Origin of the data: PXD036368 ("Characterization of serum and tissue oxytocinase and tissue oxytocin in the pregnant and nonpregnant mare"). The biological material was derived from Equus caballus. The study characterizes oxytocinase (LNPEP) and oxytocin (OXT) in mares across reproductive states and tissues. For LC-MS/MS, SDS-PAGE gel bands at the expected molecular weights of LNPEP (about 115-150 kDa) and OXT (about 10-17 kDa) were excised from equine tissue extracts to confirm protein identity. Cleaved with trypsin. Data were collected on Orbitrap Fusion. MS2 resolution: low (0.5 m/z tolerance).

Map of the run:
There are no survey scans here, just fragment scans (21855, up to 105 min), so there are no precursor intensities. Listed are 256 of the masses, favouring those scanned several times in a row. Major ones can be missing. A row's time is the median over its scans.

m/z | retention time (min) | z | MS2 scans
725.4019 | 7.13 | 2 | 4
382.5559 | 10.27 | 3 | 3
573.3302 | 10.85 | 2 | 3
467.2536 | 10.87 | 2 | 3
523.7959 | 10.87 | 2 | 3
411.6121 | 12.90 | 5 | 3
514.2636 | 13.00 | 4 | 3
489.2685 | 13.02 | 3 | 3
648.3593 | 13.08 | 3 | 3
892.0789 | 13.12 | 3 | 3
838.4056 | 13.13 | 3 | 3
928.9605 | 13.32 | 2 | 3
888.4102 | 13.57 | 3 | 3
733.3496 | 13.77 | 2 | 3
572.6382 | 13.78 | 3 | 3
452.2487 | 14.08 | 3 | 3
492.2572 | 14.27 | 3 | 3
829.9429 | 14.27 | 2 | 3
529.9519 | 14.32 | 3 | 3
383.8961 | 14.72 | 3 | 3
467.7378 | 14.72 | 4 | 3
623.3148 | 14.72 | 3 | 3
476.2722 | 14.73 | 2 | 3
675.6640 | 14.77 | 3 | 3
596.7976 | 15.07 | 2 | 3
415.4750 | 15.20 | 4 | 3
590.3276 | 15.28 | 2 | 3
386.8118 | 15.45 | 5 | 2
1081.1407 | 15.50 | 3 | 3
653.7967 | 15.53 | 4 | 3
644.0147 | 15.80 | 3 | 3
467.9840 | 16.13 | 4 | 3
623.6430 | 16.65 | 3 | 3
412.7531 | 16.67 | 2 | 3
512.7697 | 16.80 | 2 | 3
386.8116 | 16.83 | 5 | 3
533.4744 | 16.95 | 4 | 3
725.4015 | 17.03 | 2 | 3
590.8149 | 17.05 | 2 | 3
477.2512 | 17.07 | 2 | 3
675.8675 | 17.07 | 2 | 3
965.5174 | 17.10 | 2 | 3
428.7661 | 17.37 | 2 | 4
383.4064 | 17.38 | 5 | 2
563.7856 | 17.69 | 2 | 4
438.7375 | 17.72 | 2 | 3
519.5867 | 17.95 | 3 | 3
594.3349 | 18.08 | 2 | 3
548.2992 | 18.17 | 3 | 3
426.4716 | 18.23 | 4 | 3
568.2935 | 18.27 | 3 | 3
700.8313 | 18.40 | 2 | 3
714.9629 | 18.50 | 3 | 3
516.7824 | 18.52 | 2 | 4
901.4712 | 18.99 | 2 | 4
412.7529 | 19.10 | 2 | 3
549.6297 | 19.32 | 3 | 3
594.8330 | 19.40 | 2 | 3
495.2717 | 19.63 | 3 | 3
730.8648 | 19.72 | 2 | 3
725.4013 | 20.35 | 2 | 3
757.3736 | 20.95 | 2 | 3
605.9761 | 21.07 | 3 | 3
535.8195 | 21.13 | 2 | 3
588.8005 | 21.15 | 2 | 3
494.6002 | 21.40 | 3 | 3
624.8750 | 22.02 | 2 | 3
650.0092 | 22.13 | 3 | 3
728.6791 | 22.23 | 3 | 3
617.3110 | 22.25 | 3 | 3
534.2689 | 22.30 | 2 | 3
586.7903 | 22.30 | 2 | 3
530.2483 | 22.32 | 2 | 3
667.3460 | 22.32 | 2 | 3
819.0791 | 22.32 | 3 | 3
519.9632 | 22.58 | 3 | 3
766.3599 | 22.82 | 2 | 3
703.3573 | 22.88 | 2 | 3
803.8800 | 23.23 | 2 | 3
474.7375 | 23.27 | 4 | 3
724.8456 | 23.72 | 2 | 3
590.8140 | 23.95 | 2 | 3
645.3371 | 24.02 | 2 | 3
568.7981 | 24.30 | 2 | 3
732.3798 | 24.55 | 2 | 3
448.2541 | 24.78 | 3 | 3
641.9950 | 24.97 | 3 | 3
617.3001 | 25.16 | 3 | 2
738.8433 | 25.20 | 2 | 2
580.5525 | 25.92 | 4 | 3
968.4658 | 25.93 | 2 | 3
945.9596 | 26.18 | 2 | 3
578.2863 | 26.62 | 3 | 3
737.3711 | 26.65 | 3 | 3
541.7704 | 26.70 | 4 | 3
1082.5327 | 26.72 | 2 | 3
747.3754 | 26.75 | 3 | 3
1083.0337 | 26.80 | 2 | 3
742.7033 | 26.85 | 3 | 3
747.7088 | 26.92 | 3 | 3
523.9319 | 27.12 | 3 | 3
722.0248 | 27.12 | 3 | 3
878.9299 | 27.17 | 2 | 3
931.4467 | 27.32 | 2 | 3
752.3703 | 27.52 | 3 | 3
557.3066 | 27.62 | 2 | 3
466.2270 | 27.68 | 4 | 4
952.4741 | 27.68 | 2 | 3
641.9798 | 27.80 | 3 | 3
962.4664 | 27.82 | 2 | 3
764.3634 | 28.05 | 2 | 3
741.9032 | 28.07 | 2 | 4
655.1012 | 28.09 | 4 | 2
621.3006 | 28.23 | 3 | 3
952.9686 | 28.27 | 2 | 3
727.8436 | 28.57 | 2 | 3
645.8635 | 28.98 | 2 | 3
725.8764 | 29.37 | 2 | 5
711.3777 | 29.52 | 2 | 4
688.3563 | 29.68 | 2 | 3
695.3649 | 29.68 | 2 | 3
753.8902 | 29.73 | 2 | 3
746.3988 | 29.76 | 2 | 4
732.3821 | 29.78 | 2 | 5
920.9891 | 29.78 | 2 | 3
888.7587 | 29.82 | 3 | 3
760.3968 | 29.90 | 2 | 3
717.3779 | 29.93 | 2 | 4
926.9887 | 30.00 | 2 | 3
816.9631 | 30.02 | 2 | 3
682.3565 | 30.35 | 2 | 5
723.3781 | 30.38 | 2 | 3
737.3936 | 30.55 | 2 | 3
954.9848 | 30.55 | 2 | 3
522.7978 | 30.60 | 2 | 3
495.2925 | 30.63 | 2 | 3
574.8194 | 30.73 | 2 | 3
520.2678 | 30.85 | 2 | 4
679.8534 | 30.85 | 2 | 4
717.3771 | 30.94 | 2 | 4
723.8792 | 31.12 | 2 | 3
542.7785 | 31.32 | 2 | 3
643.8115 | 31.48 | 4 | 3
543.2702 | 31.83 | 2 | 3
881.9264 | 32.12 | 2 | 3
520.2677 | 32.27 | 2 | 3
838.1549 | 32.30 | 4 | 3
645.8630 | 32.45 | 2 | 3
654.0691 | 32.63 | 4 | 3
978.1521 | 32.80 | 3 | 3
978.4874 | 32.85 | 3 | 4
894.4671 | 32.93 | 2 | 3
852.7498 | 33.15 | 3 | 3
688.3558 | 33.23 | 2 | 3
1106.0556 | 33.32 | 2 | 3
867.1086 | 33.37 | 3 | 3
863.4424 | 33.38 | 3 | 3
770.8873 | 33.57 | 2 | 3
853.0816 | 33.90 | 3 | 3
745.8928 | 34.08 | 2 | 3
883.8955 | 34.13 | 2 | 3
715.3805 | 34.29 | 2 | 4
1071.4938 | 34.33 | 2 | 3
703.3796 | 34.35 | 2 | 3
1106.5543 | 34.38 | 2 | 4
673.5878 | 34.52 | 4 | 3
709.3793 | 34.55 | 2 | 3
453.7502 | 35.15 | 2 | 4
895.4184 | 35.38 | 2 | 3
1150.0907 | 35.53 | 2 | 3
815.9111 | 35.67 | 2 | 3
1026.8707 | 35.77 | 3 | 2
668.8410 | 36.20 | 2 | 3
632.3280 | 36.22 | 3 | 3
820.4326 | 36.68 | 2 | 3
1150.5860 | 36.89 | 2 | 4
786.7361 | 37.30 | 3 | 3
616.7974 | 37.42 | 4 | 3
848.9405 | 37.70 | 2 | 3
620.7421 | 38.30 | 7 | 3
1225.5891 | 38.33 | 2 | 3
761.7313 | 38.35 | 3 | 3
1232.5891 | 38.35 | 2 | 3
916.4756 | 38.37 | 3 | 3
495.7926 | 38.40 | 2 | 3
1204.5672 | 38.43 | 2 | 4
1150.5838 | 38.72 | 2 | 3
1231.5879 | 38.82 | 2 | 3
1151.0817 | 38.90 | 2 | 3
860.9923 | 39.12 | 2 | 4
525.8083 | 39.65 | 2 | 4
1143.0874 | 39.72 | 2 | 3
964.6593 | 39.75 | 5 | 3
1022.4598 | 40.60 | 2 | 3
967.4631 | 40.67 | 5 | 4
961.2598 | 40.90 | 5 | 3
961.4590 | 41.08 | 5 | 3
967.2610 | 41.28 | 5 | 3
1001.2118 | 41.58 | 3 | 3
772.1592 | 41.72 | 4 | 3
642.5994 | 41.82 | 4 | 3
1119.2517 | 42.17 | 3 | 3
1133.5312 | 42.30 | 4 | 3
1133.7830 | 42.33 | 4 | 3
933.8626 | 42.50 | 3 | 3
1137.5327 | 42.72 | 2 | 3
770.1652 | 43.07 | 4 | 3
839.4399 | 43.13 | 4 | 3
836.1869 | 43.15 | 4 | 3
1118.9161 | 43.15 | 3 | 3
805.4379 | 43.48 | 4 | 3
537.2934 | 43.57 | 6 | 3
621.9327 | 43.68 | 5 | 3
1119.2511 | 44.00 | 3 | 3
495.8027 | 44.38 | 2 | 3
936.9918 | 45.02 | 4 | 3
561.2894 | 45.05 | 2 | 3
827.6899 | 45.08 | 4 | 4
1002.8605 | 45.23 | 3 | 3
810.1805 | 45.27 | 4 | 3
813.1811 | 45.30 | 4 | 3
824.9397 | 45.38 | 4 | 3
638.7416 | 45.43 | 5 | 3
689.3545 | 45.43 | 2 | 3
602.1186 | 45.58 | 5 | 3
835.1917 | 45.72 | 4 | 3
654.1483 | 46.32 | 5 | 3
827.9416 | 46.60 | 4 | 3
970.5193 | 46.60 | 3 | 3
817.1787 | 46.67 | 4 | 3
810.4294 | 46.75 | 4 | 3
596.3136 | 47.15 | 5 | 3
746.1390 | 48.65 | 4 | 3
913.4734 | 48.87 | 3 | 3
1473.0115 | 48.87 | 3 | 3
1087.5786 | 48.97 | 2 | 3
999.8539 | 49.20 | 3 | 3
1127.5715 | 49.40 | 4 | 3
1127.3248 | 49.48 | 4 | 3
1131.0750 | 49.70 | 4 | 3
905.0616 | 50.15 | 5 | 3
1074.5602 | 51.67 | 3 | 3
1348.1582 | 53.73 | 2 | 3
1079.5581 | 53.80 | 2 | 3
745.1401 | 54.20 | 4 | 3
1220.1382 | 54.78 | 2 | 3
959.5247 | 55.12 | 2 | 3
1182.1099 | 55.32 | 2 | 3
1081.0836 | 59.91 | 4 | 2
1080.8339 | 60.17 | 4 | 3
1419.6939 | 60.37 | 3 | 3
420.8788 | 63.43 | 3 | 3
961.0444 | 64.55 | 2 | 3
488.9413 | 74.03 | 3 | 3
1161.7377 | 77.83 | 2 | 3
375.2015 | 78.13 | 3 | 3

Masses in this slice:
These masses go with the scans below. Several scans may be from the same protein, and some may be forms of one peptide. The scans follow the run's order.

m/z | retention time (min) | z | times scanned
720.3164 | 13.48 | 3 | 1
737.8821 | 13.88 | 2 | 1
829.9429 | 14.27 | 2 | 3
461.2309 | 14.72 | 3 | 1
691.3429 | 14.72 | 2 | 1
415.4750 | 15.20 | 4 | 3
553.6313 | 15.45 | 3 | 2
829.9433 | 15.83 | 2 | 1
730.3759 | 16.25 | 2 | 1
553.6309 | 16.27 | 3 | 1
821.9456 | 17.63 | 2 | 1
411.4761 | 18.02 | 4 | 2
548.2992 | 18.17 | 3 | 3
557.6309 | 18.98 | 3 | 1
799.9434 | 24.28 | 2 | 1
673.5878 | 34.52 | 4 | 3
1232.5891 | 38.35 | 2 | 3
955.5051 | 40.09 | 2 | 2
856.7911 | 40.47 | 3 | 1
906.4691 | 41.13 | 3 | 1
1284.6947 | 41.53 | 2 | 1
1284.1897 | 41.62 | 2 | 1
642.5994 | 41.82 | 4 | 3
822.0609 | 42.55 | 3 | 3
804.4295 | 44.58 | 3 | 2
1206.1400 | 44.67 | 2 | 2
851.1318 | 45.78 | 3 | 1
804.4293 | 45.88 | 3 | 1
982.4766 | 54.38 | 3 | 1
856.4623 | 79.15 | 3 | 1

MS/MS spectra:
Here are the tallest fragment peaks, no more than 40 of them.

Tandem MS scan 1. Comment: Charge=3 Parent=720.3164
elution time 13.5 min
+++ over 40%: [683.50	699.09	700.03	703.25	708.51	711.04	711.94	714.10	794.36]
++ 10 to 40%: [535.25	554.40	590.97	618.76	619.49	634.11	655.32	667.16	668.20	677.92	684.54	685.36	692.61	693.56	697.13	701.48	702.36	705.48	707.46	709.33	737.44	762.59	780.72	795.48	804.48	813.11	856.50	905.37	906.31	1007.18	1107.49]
Suggested sequence: GVADVHQDADVEEGTTSDGEK
Match probability: 0.99
From: A-kinase anchoring protein 12 (AKAP12, A0A3Q2H659)
Ions assigned:
ion	m/z
y5	535.25
b11(2+)	554.40
b12(2+)	618.76
y12(2+)	634.11
b13(2+)	683.50
y20(3+)	701.48
b7	707.46
b14(2+)	711.94
y7	737.44
b15(2+)	762.59
y8	794.36
y8 iso1	795.48
b16(2+)	813.11
b17(2+)	856.50
y9-NH3	906.31
b20(2+)	1007.18
b11	1107.49

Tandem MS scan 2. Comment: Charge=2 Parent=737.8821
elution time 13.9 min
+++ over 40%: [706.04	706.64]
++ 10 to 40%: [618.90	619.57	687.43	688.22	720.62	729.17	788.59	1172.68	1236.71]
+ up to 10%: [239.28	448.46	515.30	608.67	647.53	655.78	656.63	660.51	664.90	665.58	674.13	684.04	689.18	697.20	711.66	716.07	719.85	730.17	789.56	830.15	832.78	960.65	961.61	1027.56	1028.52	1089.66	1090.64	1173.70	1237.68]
Suggested sequence: THM[Oxidation]EGDKLVSTIK
Match probability: 0.99
From: Fatty acid-binding protein, liver (FABP1, F6UL59)
Ions assigned:
ion	m/z
b2	239.28
y4	448.46
b4	515.30
y11(2+)	618.90
y6	660.51
b12(2+)	664.90
y12(2+) or b6	687.43
precursor-H2O(2+)	729.17
y7	788.59
y7 iso1	789.56
y9	960.65
y9 iso1	961.61
b9	1027.56
b9 iso1	1028.52
y10	1089.66
y10 iso1	1090.64
y11	1236.71
y11 iso1	1237.68

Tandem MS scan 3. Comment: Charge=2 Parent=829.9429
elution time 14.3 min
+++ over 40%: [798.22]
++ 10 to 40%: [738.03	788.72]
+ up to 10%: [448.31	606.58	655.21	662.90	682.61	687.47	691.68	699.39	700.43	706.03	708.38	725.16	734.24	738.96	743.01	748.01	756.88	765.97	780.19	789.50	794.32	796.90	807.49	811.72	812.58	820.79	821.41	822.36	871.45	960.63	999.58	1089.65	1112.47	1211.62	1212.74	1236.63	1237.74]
Compared with scan 2, the neutral mass is about 184.12 Da heavier. The peaks in common include scan 2's y4, y7, y9, y10 and y11. Shifted by that mass: scan 2's b4 to 699.39 (b6 here), b9 to 1211.62 (b11 here).
Suggested sequence: AITHM[Oxidation]EGDKLVSTIK
Match probability: 0.99
From: Fatty acid-binding protein, liver (FABP1, F6UL59)
Ions assigned:
ion	m/z
y4	448.31
y12(2+)	687.47
b6	699.39
y13(2+)	738.03
y7	788.72
precursor-H2O(2+)	820.79
b8	871.45
y9	960.63
b9	999.58
y10	1089.65
b11	1211.62
b11 iso1	1212.74
y11	1236.63
y11 iso1	1237.74

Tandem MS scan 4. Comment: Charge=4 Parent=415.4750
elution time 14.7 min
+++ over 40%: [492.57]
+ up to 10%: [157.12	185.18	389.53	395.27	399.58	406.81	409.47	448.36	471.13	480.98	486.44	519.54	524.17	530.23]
Suggested sequence: AITHM[Oxidation]EGDKLVSTIK
Match probability: 0.90
From: Fatty acid-binding protein, liver (FABP1, F6UL59)
Ions assigned:
ion	m/z
a2	157.12
b2	185.18
y13(3+)	492.57

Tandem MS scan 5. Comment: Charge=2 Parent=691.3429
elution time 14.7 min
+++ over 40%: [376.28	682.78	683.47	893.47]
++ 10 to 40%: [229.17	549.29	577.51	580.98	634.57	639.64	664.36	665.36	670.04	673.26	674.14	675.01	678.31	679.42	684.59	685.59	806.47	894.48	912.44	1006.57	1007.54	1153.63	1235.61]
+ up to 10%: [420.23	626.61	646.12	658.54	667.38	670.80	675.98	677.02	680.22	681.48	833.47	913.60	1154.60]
Suggested sequence: NNFISKEEC[Carbamidomethyl]LK
Match probability: 0.99
From: BPTI/Kunitz inhibitor domain-containing protein (F6VMN7)
Ions assigned:
ion	m/z
b2	229.17
b3	376.28
y3	420.23
y4	549.29
y9(2+)	577.51
y10(2+)	634.57
y5	678.31
precursor-H2O(2+)	682.78
y6	806.47
b7	833.47
y7	893.47
y7 iso1	894.48
y8	1006.57
y8 iso1	1007.54
y9	1153.63
y9 iso1	1154.60
b10	1235.61

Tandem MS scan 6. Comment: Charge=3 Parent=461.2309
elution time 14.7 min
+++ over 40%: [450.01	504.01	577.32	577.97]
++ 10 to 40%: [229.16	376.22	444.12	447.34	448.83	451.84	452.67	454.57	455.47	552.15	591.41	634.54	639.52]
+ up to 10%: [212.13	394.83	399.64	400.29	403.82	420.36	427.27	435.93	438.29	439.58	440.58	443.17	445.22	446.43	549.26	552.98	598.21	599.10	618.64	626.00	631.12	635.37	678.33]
The same neutral mass as scan 5, at another charge and at about the same time. The peaks in common include scan 5's b2, b3, y3, y4, y5, y9(2+) and y10(2+).
Suggested sequence: NNFISKEEC[Carbamidomethyl]LK
Match probability: 0.99
From: BPTI/Kunitz inhibitor domain-containing protein (F6VMN7)
Ions assigned:
ion	m/z
b2-NH3	212.13
b2	229.16
b3	376.22
y6(2+)	403.82
y3	420.36
y7(2+)	447.34
precursor-H2O(3+)	455.47
y8(2+)	504.01
y4	549.26
y9(2+)	577.32
b10(2+)	618.64
y10(2+)	634.54
y5	678.33

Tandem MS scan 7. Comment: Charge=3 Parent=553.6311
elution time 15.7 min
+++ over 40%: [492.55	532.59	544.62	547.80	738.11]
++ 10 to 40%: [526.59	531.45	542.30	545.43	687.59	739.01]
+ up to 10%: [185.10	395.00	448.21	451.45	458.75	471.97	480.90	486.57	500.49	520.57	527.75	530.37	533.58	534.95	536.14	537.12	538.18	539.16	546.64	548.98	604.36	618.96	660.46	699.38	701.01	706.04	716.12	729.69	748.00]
The same neutral mass as scan 3, in a different charge state. Shared peaks include scan 3's b6, y4, y12(2+) and y13(2+).
Suggested sequence: AITHM[Oxidation]EGDKLVSTIK
Match probability: 0.99
From: Fatty acid-binding protein, liver (FABP1, F6UL59)
Ions assigned:
ion	m/z
b2	185.10
y7(2+)	395.00
y4	448.21
y9(2+)	480.90
y13(3+)	492.55
b9(2+)	500.49
a5	542.30
precursor-H2O(3+)	547.80
y11(2+)	618.96
y6	660.46
y12(2+)	687.59
b6	699.38
y13(2+)	738.11

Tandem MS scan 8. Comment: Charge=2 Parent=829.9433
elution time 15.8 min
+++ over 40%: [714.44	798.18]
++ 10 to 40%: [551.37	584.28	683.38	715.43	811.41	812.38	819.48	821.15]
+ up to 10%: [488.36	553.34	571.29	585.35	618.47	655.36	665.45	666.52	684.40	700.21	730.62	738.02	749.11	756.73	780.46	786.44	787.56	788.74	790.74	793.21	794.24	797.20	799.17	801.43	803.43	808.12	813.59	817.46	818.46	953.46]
Suggested sequence: AITHM[Oxidation]EGDKLVSTIK
Match probability: 0.90
From: Fatty acid-binding protein, liver (FABP1, F6UL59)
Ions assigned:
ion	m/z
y13(2+)	738.02
precursor-H2O(2+)	821.15

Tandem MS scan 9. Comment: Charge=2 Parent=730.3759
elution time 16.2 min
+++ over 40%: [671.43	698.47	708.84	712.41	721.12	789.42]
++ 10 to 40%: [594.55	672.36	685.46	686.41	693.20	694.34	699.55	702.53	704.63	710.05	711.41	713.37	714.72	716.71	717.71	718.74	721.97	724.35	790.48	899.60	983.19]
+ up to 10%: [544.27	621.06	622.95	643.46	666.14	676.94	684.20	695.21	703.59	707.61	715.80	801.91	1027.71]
Suggested sequence: AM[Oxidation]DVKLDPALQDK
Match probability: 0.90
From: Golgi apparatus protein 1 (GLG1, F6Z3Z4)
Ions assigned:
ion	m/z
b5-NH3	544.27
y6	671.43
y6 iso1	672.36
precursor-H2O(2+)	721.12
b7	789.42
b7 iso1	790.48
y8	899.60
y9	1027.71

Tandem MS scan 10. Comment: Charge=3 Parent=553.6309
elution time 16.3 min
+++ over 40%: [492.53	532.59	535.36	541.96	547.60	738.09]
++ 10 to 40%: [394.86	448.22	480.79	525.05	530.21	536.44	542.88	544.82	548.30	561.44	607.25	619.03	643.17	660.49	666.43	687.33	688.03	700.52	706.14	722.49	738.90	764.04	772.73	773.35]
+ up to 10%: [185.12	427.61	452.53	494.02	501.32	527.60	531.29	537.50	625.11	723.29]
The same neutral mass as scan 3, at another charge, but 2 min later. Shared peaks include scan 3's y4, y12(2+) and y13(2+).
Suggested sequence: AITHM[Oxidation]EGDKLVSTIK
Match probability: 0.99
From: Fatty acid-binding protein, liver (FABP1, F6UL59)
Ions assigned:
ion	m/z
b2	185.12
y7(2+)	394.86
y4	448.22
y8(2+)	452.53
y9(2+)	480.79
y13(3+)	492.53
y11(2+)	619.03
y6	660.49
y12(2+)	687.33
b13(2+)	700.52
y13(2+)	738.09

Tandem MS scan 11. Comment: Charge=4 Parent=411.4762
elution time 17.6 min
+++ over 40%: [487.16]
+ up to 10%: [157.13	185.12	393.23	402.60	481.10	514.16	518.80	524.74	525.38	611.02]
Suggested sequence: AITHMEGDKLVSTIK
Match probability: 0.90
From: Fatty acid-binding protein, liver (FABP1, F6UL59)
Ions assigned:
ion	m/z
a2	157.13
b2	185.12
y13(3+)	487.16
y14(3+)	524.74

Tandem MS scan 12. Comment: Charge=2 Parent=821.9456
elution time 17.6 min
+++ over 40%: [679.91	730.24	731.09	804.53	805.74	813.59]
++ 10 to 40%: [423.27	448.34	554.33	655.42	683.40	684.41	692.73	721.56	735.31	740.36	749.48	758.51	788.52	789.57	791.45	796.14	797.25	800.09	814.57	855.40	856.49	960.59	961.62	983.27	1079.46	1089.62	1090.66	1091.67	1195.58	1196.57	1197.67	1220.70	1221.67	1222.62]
Compared with scan 3, this peptide measures about 15.99 Da lighter. Shared peaks include scan 3's y4, y7, y9 and y10. Moved by the same mass, divided by the ion's charge: that scan's b6 to 683.40, b8 to 855.40, b11 to 1195.58, y11 to 1220.70, y13(2+) to 730.24.
Suggested sequence: AITHMEGDKLVSTIK
Match probability: 0.99
From: Fatty acid-binding protein, liver (FABP1, F6UL59)
Ions assigned:
ion	m/z
b4	423.27
y4	448.34
b5	554.33
a6	655.42
b6	683.40
y13(2+)	730.24
b7	740.36
y7	788.52
b8	855.40
y9	960.59
b10-NH3	1079.46
y10	1089.62
b11	1195.58
y11	1220.70

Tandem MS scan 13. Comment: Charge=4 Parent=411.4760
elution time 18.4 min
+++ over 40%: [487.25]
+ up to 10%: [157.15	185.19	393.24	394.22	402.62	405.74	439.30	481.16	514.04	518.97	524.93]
The same precursor as scan 11. Shared peaks include scan 11's b2, y13(3+) and y14(3+).
Suggested sequence: AITHMEGDKLVSTIK
Match probability: 0.60
From: Fatty acid-binding protein, liver (FABP1, F6UL59), if the peptide is right
Ions assigned:
ion	m/z
a2	157.15
b2	185.19
y13(3+)	487.25
y14(3+)	524.93

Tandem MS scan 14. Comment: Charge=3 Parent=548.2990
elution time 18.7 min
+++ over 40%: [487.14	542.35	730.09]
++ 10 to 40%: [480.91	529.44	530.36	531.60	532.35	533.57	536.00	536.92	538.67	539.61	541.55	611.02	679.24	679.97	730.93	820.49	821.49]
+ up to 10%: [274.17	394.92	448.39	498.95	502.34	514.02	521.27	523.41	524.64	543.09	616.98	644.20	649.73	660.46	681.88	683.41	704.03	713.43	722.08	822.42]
Same neutral mass as scan 12, in a different charge state. Recurring here: that scan's b6, y4 and y13(2+).
Suggested sequence: AITHMEGDKLVSTIK
Match probability: 0.99
From: Fatty acid-binding protein, liver (FABP1, F6UL59)
Ions assigned:
ion	m/z
y5(2+)	274.17
y7(2+)	394.92
y4	448.39
y9(2+)	480.91
y13(3+)	487.14
y5-NH3	530.36
precursor-H2O(3+)	542.35
y11(2+)	611.02
y6	660.46
y12(2+)	679.24
b6	683.41
y13(2+)	730.09

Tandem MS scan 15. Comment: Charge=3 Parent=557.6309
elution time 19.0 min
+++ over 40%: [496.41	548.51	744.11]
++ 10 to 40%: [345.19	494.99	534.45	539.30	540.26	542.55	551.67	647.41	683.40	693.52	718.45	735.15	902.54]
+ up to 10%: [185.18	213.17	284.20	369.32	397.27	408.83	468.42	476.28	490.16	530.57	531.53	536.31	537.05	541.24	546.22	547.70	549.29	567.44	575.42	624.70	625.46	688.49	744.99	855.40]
Suggested sequence: AITHMEGDKLVS[Formyl]TIK
Match probability: 0.50
Close rivals: AITHMEGDKLVST[Formyl]IK (prob. 0.40)
From: Fatty acid-binding protein, liver (FABP1, F6UL59)
Ions assigned (best match):
ion	m/z
b2	185.18
y6(2+)	345.19
y7(2+)	408.83
y4	476.28
y9(2+)	494.99
y13(3+)	496.41
b5-H2O	536.31
b10(2+)	548.51
precursor-H2O(3+)	551.67
y5	575.42
y11(2+)	624.70
b6	683.40
y6	688.49
y12(2+)	693.52
y13-H2O(2+)	735.15
y13(2+)	744.11
b8	855.40

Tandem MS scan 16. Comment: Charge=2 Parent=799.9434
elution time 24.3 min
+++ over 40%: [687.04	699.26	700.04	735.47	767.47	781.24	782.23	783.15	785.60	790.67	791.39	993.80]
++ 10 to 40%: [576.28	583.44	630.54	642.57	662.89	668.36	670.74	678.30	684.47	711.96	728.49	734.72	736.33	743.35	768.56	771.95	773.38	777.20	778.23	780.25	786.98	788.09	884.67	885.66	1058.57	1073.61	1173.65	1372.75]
Suggested sequence: LIAQDYKVSYSLAK
Match probability: 0.90
From: Golgi apparatus protein 1 (GLG1, F6Z3Z4)
Ions assigned:
ion	m/z
y11-H2O(2+)	642.57
y6	668.36
y12(2+)	687.04
y13(2+)	743.35
y7	767.47
y7 iso1	768.56
precursor-H2O(2+)	790.67
y9	1058.57
y10	1173.65
y12	1372.75

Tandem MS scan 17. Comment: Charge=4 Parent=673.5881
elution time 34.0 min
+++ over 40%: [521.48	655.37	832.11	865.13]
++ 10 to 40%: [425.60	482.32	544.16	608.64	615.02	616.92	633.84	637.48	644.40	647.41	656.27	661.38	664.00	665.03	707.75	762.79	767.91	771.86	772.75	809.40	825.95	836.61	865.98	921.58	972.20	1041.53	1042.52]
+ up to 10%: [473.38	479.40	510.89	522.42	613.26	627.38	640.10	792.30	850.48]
Suggested sequence: VVHHEFTLGEEFELESFTGEKVK
Match probability: 0.90
From: Fatty acid-binding protein, liver (FABP1, F6UL59)
Ions assigned:
ion	m/z
b4	473.38
b8(2+)	482.32
b9(2+)	510.89
y11(2+)	633.84
b11(2+)	640.10
y6-NH3	644.40
y6	661.38
y12(2+)	707.75
y13(2+)	771.86
y21(3+)	832.11
y14(2+)	836.61
b7	850.48
y15(2+)	865.13
y16(2+)	921.58
y17(2+)	972.20

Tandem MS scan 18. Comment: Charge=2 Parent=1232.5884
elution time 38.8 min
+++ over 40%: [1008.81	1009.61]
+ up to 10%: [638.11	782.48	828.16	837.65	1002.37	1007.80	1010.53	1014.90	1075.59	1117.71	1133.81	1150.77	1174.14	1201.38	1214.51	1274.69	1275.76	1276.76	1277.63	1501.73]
Suggested sequence: VVHHEFTLGEEFELESFTGEK
Match probability: 0.60
From: Fatty acid-binding protein, liver (FABP1, F6UL59), if the peptide is right
Ions assigned: no ion series assigned

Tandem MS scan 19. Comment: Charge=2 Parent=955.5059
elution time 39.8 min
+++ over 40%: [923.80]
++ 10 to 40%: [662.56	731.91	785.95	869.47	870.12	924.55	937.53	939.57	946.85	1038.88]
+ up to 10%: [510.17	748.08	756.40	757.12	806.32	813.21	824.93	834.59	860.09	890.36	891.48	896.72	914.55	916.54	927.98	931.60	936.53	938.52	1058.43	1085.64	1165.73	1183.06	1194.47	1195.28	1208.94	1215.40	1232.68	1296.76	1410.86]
Suggested sequence: GDIITNTM[Oxidation]TLGDIVFKR
Match probability: 0.99
From: Fatty acid-binding protein, liver (FABP1, F6UL59)
Ions assigned:
ion	m/z
y5	662.56
y13(2+)	756.40
y14(2+)	813.21
y7	834.59
y15(2+)	869.47
precursor-H2O(2+)	946.85
b10-H2O	1058.43
y11	1296.76
y12	1410.86

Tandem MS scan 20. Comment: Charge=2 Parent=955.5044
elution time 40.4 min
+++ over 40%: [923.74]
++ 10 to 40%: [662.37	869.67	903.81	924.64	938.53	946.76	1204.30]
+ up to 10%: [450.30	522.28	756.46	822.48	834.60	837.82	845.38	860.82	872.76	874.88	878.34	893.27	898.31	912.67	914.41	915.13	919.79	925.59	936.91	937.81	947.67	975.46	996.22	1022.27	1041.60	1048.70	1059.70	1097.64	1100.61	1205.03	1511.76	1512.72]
Same precursor as scan 19. The peaks in common include that scan's y5, y7, y13(2+) and y15(2+).
Suggested sequence: GDIITNTM[Oxidation]TLGDIVFKR
Match probability: 0.90
From: Fatty acid-binding protein, liver (FABP1, F6UL59)
Ions assigned:
ion	m/z
y3	450.30
y5	662.37
y13(2+)	756.46
y7	834.60
b8-NH3	845.38
y15(2+)	869.67
precursor-H2O(2+)	946.76
y8	947.67
y9	1048.70
b10-NH3	1059.70
y13	1511.76
y13 iso1	1512.72

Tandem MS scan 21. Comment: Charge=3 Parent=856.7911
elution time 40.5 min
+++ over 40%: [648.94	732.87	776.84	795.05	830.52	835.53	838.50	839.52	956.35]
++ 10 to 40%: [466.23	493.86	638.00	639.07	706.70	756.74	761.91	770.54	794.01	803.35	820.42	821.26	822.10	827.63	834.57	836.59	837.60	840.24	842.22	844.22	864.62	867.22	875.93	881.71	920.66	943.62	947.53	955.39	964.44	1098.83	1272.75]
Suggested sequence: SVTELKGDIITN[Deamidated]TM[Oxidation]TLGDIVFKR
Match probability: 0.85
From: Fatty acid-binding protein, liver (FABP1, F6UL59)
Ions assigned:
ion	m/z
y17(3+)	638.00
y11(2+)	648.94
y12(2+)	706.70
y21(3+)	795.05
b8	830.52
y7	834.57
b9	943.62
y8	947.53
y17(2+)	956.35
b12	1272.75

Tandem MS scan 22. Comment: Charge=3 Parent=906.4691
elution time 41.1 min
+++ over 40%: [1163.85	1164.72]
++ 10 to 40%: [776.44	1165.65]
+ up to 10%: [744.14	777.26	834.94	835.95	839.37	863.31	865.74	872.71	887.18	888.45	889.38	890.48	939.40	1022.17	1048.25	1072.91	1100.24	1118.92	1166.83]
Suggested sequence: no confident match

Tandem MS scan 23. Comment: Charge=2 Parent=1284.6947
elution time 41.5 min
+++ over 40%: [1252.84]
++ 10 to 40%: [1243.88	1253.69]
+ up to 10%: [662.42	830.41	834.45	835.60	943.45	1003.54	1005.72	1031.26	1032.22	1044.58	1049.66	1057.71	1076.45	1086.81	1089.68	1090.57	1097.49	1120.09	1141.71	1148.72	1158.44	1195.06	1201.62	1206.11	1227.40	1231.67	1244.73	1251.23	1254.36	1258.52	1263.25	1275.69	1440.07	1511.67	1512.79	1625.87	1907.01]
Suggested sequence: SVTELKGDIITNTM[Oxidation]TLGDIVFKR with an M+1 precursor
Match probability: 0.75
Close rivals: SVTELKGDIITN[Deamidated]TM[Oxidation]TLGDIVFKR (prob. 0.10)
From: Fatty acid-binding protein, liver (FABP1, F6UL59)
Ions assigned (best match):
ion	m/z
y5	662.42
b8	830.41
y7	834.45
b9	943.45
a12	1243.88
y13	1511.67

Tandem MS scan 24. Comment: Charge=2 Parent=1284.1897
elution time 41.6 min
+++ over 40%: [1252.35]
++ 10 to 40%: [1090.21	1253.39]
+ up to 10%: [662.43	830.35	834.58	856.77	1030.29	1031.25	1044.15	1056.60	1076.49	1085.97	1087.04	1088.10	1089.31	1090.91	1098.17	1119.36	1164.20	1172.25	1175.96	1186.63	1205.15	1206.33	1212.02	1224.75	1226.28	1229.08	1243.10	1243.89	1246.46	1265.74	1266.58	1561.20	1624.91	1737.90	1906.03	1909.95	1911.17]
Suggested sequence: SVTELKGDIITNTM[Oxidation]TLGDIVFKR
Match probability: 0.90
From: Fatty acid-binding protein, liver (FABP1, F6UL59)
Ions assigned:
ion	m/z
y5	662.43
b8	830.35
y7	834.58
b10	1056.60
y14	1624.91
y15	1737.90
b18	1906.03
y17	1909.95

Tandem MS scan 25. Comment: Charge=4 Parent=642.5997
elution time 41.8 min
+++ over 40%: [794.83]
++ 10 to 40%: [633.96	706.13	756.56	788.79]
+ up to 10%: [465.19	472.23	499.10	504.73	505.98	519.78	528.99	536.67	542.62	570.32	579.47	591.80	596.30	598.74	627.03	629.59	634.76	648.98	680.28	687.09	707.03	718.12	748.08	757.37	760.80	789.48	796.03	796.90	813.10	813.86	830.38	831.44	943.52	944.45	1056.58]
Suggested sequence: SVTELKGDIITNTM[Oxidation]TLGDIVFKR
Match probability: 0.90
From: Fatty acid-binding protein, liver (FABP1, F6UL59)
Ions assigned:
ion	m/z
b9(2+)	472.23
b10(2+)	528.99
b11(2+)	579.47
b13(2+)	687.09
y12(2+)	706.13
y13(2+)	756.56
y21-H2O(3+) or y21-NH3(3+)	788.79
y21(3+)	794.83
y14(2+)	813.10
b9	943.52
b9 iso1	944.45

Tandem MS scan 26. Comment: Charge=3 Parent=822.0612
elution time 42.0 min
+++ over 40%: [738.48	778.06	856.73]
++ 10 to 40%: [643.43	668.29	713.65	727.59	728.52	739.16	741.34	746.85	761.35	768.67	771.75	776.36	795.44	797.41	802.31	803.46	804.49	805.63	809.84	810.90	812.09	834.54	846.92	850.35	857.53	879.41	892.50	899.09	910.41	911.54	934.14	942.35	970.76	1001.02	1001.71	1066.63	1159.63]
Suggested sequence: VVHHEFTLGEEFELESFTGEK
Match probability: 0.90
From: Fatty acid-binding protein, liver (FABP1, F6UL59)
Ions assigned:
ion	m/z
y6	668.29
b13(2+)	778.06
y7	797.41
b14(2+)	834.54
b7	850.35
b15(2+)	899.09
y8	910.41
b16(2+)	942.35
b18(2+)	1066.63
b20(2+)	1159.63

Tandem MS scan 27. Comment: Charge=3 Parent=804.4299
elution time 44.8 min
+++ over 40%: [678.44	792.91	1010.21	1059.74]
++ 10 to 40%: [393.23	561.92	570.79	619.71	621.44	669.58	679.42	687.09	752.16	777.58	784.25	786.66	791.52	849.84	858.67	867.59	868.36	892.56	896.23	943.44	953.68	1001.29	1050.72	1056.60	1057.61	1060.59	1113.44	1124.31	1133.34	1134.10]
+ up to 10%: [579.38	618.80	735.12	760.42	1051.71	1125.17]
Relative to scan 25, the neutral mass is about 156.10 Da lighter. Shared peaks include scan 25's b9, b11(2+) and b13(2+). Shifted by that mass, divided by the ion's charge: that scan's y14(2+) to 735.12 (y13(2+) here).
Suggested sequence: SVTELKGDIITNTM[Oxidation]TLGDIVFK
Match probability: 0.99
From: Fatty acid-binding protein, liver (FABP1, F6UL59)
Ions assigned:
ion	m/z
y3	393.23
b11(2+)	579.38
y5	621.44
y12-H2O(2+)	669.58
y6	678.44
y6 iso1	679.42
b13(2+)	687.09
y13(2+)	735.12
b14(2+)	760.42
y7	791.52
b16-H2O(2+)	858.67
b16(2+)	867.59
y8	892.56
b17(2+)	896.23
b9	943.44
b18(2+)	953.68
b19(2+)	1010.21
b20-H2O(2+)	1050.72
b10	1056.60
b10 iso1	1057.61
b20(2+)	1059.74
y20(2+)	1113.44
b21-H2O(2+)	1124.31
b21(2+)	1133.34

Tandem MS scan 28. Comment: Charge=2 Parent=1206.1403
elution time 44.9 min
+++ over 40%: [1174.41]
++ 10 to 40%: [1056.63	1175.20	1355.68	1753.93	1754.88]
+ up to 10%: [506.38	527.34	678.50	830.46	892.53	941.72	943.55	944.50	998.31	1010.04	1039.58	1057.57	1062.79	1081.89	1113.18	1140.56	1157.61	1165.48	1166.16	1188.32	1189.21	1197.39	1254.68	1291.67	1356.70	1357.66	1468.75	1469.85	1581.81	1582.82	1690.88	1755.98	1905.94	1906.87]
The same neutral mass as scan 27, at another charge and at about the same time. Recurring here: scan 27's b9, b10, b19(2+), y8 and y20(2+).
Suggested sequence: SVTELKGDIITNTM[Oxidation]TLGDIVFK
Match probability: 0.99
From: Fatty acid-binding protein, liver (FABP1, F6UL59)
Ions assigned:
ion	m/z
y4	506.38
b8	830.46
y8	892.53
y17(2+)	941.72
b9	943.55
b9 iso1	944.50
y18(2+)	998.31
b19(2+)	1010.04
b10	1056.63
b10 iso1	1057.57
y19(2+)	1062.79
y20(2+)	1113.18
b11	1157.61
precursor-H2O(2+)	1197.39
y12	1355.68
y12 iso1	1356.70
y13	1468.75
y13 iso1	1469.85
y14	1581.81
y14 iso1	1582.82
y16	1753.93
y16 iso1	1754.88
b18	1905.94
b18 iso1	1906.87

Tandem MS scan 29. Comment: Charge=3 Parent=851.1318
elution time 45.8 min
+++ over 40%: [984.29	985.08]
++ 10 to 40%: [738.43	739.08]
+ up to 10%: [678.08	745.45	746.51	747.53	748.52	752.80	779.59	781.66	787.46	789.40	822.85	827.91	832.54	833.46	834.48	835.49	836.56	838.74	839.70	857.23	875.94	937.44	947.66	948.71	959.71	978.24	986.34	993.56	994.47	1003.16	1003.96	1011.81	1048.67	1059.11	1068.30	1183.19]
Suggested sequence: SVTELKGDIITNTMTLGDIVFKR
Match probability: 0.90
From: Fatty acid-binding protein, liver (FABP1, F6UL59)
Ions assigned:
ion	m/z
y8 or y17(2+)	947.66
y18(2+)	1011.81
y19(2+)	1068.30

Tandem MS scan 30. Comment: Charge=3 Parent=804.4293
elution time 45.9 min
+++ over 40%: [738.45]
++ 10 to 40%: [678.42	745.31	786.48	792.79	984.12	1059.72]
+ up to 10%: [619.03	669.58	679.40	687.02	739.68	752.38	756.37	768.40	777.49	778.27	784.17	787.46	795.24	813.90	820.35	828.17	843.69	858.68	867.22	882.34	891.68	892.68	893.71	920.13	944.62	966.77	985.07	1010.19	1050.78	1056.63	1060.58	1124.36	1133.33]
Same precursor as scan 27. Shared peaks include that scan's b10, b13(2+), b19(2+) and b20(2+).
Suggested sequence: SVTELKGDIITNTM[Oxidation]TLGDIVFK
Match probability: 0.90
From: Fatty acid-binding protein, liver (FABP1, F6UL59)
Ions assigned:
ion	m/z
y6 or y12(2+)	678.42
b13(2+)	687.02
b19(2+)	1010.19
b10	1056.63
b20(2+)	1059.72

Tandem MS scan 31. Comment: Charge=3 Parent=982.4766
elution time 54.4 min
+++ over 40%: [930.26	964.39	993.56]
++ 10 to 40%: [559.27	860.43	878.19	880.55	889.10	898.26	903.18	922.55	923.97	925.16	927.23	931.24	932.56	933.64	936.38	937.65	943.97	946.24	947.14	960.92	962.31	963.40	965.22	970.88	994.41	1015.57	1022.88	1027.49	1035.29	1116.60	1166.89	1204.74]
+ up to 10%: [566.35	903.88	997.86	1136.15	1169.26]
Suggested sequence: no peptide assigned

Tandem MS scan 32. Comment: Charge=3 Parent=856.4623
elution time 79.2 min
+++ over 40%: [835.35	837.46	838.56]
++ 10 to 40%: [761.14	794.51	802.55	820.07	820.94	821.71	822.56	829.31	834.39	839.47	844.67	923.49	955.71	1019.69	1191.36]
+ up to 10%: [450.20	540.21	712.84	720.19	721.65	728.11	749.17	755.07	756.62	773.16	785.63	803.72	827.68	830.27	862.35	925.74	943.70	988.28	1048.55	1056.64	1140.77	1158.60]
Against scan 27, this peptide measures about 156.10 Da heavier. Recurring here: scan 27's b10. Shifted by that mass, divided by the ion's charge: that scan's y6 to 834.39 (y7 here), y8 to 1048.55 (y9 here), y20(2+) to 1191.36 (y21(2+) here).
Suggested sequence: SVTELKGDIITNTM[Oxidation]TLGDIVFKR
Match probability: 0.90
From: Fatty acid-binding protein, liver (FABP1, F6UL59)
Ions assigned:
ion	m/z
y3	450.20
y13(2+)	756.62
y21(3+)	794.51
y22(3+)	827.68
y7	834.39
y17(2+)	955.71
y18(2+)	1019.69
y9	1048.55
b10	1056.64
y20(2+)	1140.77
y21(2+)	1191.36

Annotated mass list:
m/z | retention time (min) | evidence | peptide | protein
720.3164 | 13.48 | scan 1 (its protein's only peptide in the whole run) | GVADVHQDADVEEGTTSDGEK | AKAP12 (rests on one peptide)
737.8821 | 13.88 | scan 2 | THM[Oxidation]EGDKLVSTIK | FABP1
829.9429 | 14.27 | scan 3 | AITHM[Oxidation]EGDKLVSTIK | FABP1
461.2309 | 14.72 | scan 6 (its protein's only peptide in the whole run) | NNFISKEEC[Carbamidomethyl]LK | BPTI/Kunitz inhibitor domain-containing protein (F6VMN7) (rests on one peptide)
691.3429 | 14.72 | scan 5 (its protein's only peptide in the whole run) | NNFISKEEC[Carbamidomethyl]LK | BPTI/Kunitz inhibitor domain-containing protein (F6VMN7) (rests on one peptide)
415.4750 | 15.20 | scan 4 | AITHM[Oxidation]EGDKLVSTIK | FABP1
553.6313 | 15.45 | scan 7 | AITHM[Oxidation]EGDKLVSTIK | FABP1
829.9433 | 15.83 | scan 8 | AITHM[Oxidation]EGDKLVSTIK | FABP1
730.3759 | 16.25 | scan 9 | AM[Oxidation]DVKLDPALQDK | GLG1
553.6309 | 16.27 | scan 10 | AITHM[Oxidation]EGDKLVSTIK | FABP1
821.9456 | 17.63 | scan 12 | AITHMEGDKLVSTIK | FABP1
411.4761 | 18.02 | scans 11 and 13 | AITHMEGDKLVSTIK | FABP1
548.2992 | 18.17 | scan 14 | AITHMEGDKLVSTIK | FABP1
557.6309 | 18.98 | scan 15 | AITHMEGDKLVS[Formyl]TIK (site uncertain) | FABP1
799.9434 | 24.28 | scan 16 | LIAQDYKVSYSLAK | GLG1
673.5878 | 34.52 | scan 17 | VVHHEFTLGEEFELESFTGEKVK | FABP1
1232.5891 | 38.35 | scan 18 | VVHHEFTLGEEFELESFTGEK (uncertain) | FABP1, if the peptide is right
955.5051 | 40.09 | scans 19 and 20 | GDIITNTM[Oxidation]TLGDIVFKR | FABP1
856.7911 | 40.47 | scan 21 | SVTELKGDIITN[Deamidated]TM[Oxidation]TLGDIVFKR | FABP1
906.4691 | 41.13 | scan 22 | no label | -
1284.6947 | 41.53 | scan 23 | SVTELKGDIITNTM[Oxidation]TLGDIVFKR with an M+1 precursor (uncertain) | FABP1
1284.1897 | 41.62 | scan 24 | SVTELKGDIITNTM[Oxidation]TLGDIVFKR | FABP1
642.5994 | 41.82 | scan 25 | SVTELKGDIITNTM[Oxidation]TLGDIVFKR | FABP1
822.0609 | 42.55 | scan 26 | VVHHEFTLGEEFELESFTGEK | FABP1
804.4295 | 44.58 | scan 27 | SVTELKGDIITNTM[Oxidation]TLGDIVFK | FABP1
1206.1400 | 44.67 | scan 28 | SVTELKGDIITNTM[Oxidation]TLGDIVFK | FABP1
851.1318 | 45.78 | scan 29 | SVTELKGDIITNTMTLGDIVFKR | FABP1
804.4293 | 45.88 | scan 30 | SVTELKGDIITNTM[Oxidation]TLGDIVFK | FABP1
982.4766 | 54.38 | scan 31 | no label | -
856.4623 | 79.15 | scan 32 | SVTELKGDIITNTM[Oxidation]TLGDIVFKR | FABP1

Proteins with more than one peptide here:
- Scans 2, 3, 4, 7, 8, 10, 11, 12, 14, 15, 17, 19, 20, 21, 23, 24, 25, 26, 27, 28, 29, 30 and 32: 7 peptides of Fatty acid-binding protein, liver (FABP1, F6UL59). These scans cover residues 58-95 and 99-121 of its 126 residues. Scans 13 and 18 may belong here too.
- Scans 9 and 16: 2 peptides of Golgi apparatus protein 1 (GLG1, F6Z3Z4). These scans cover residues 361-374 and 626-638 of its 1197 residues.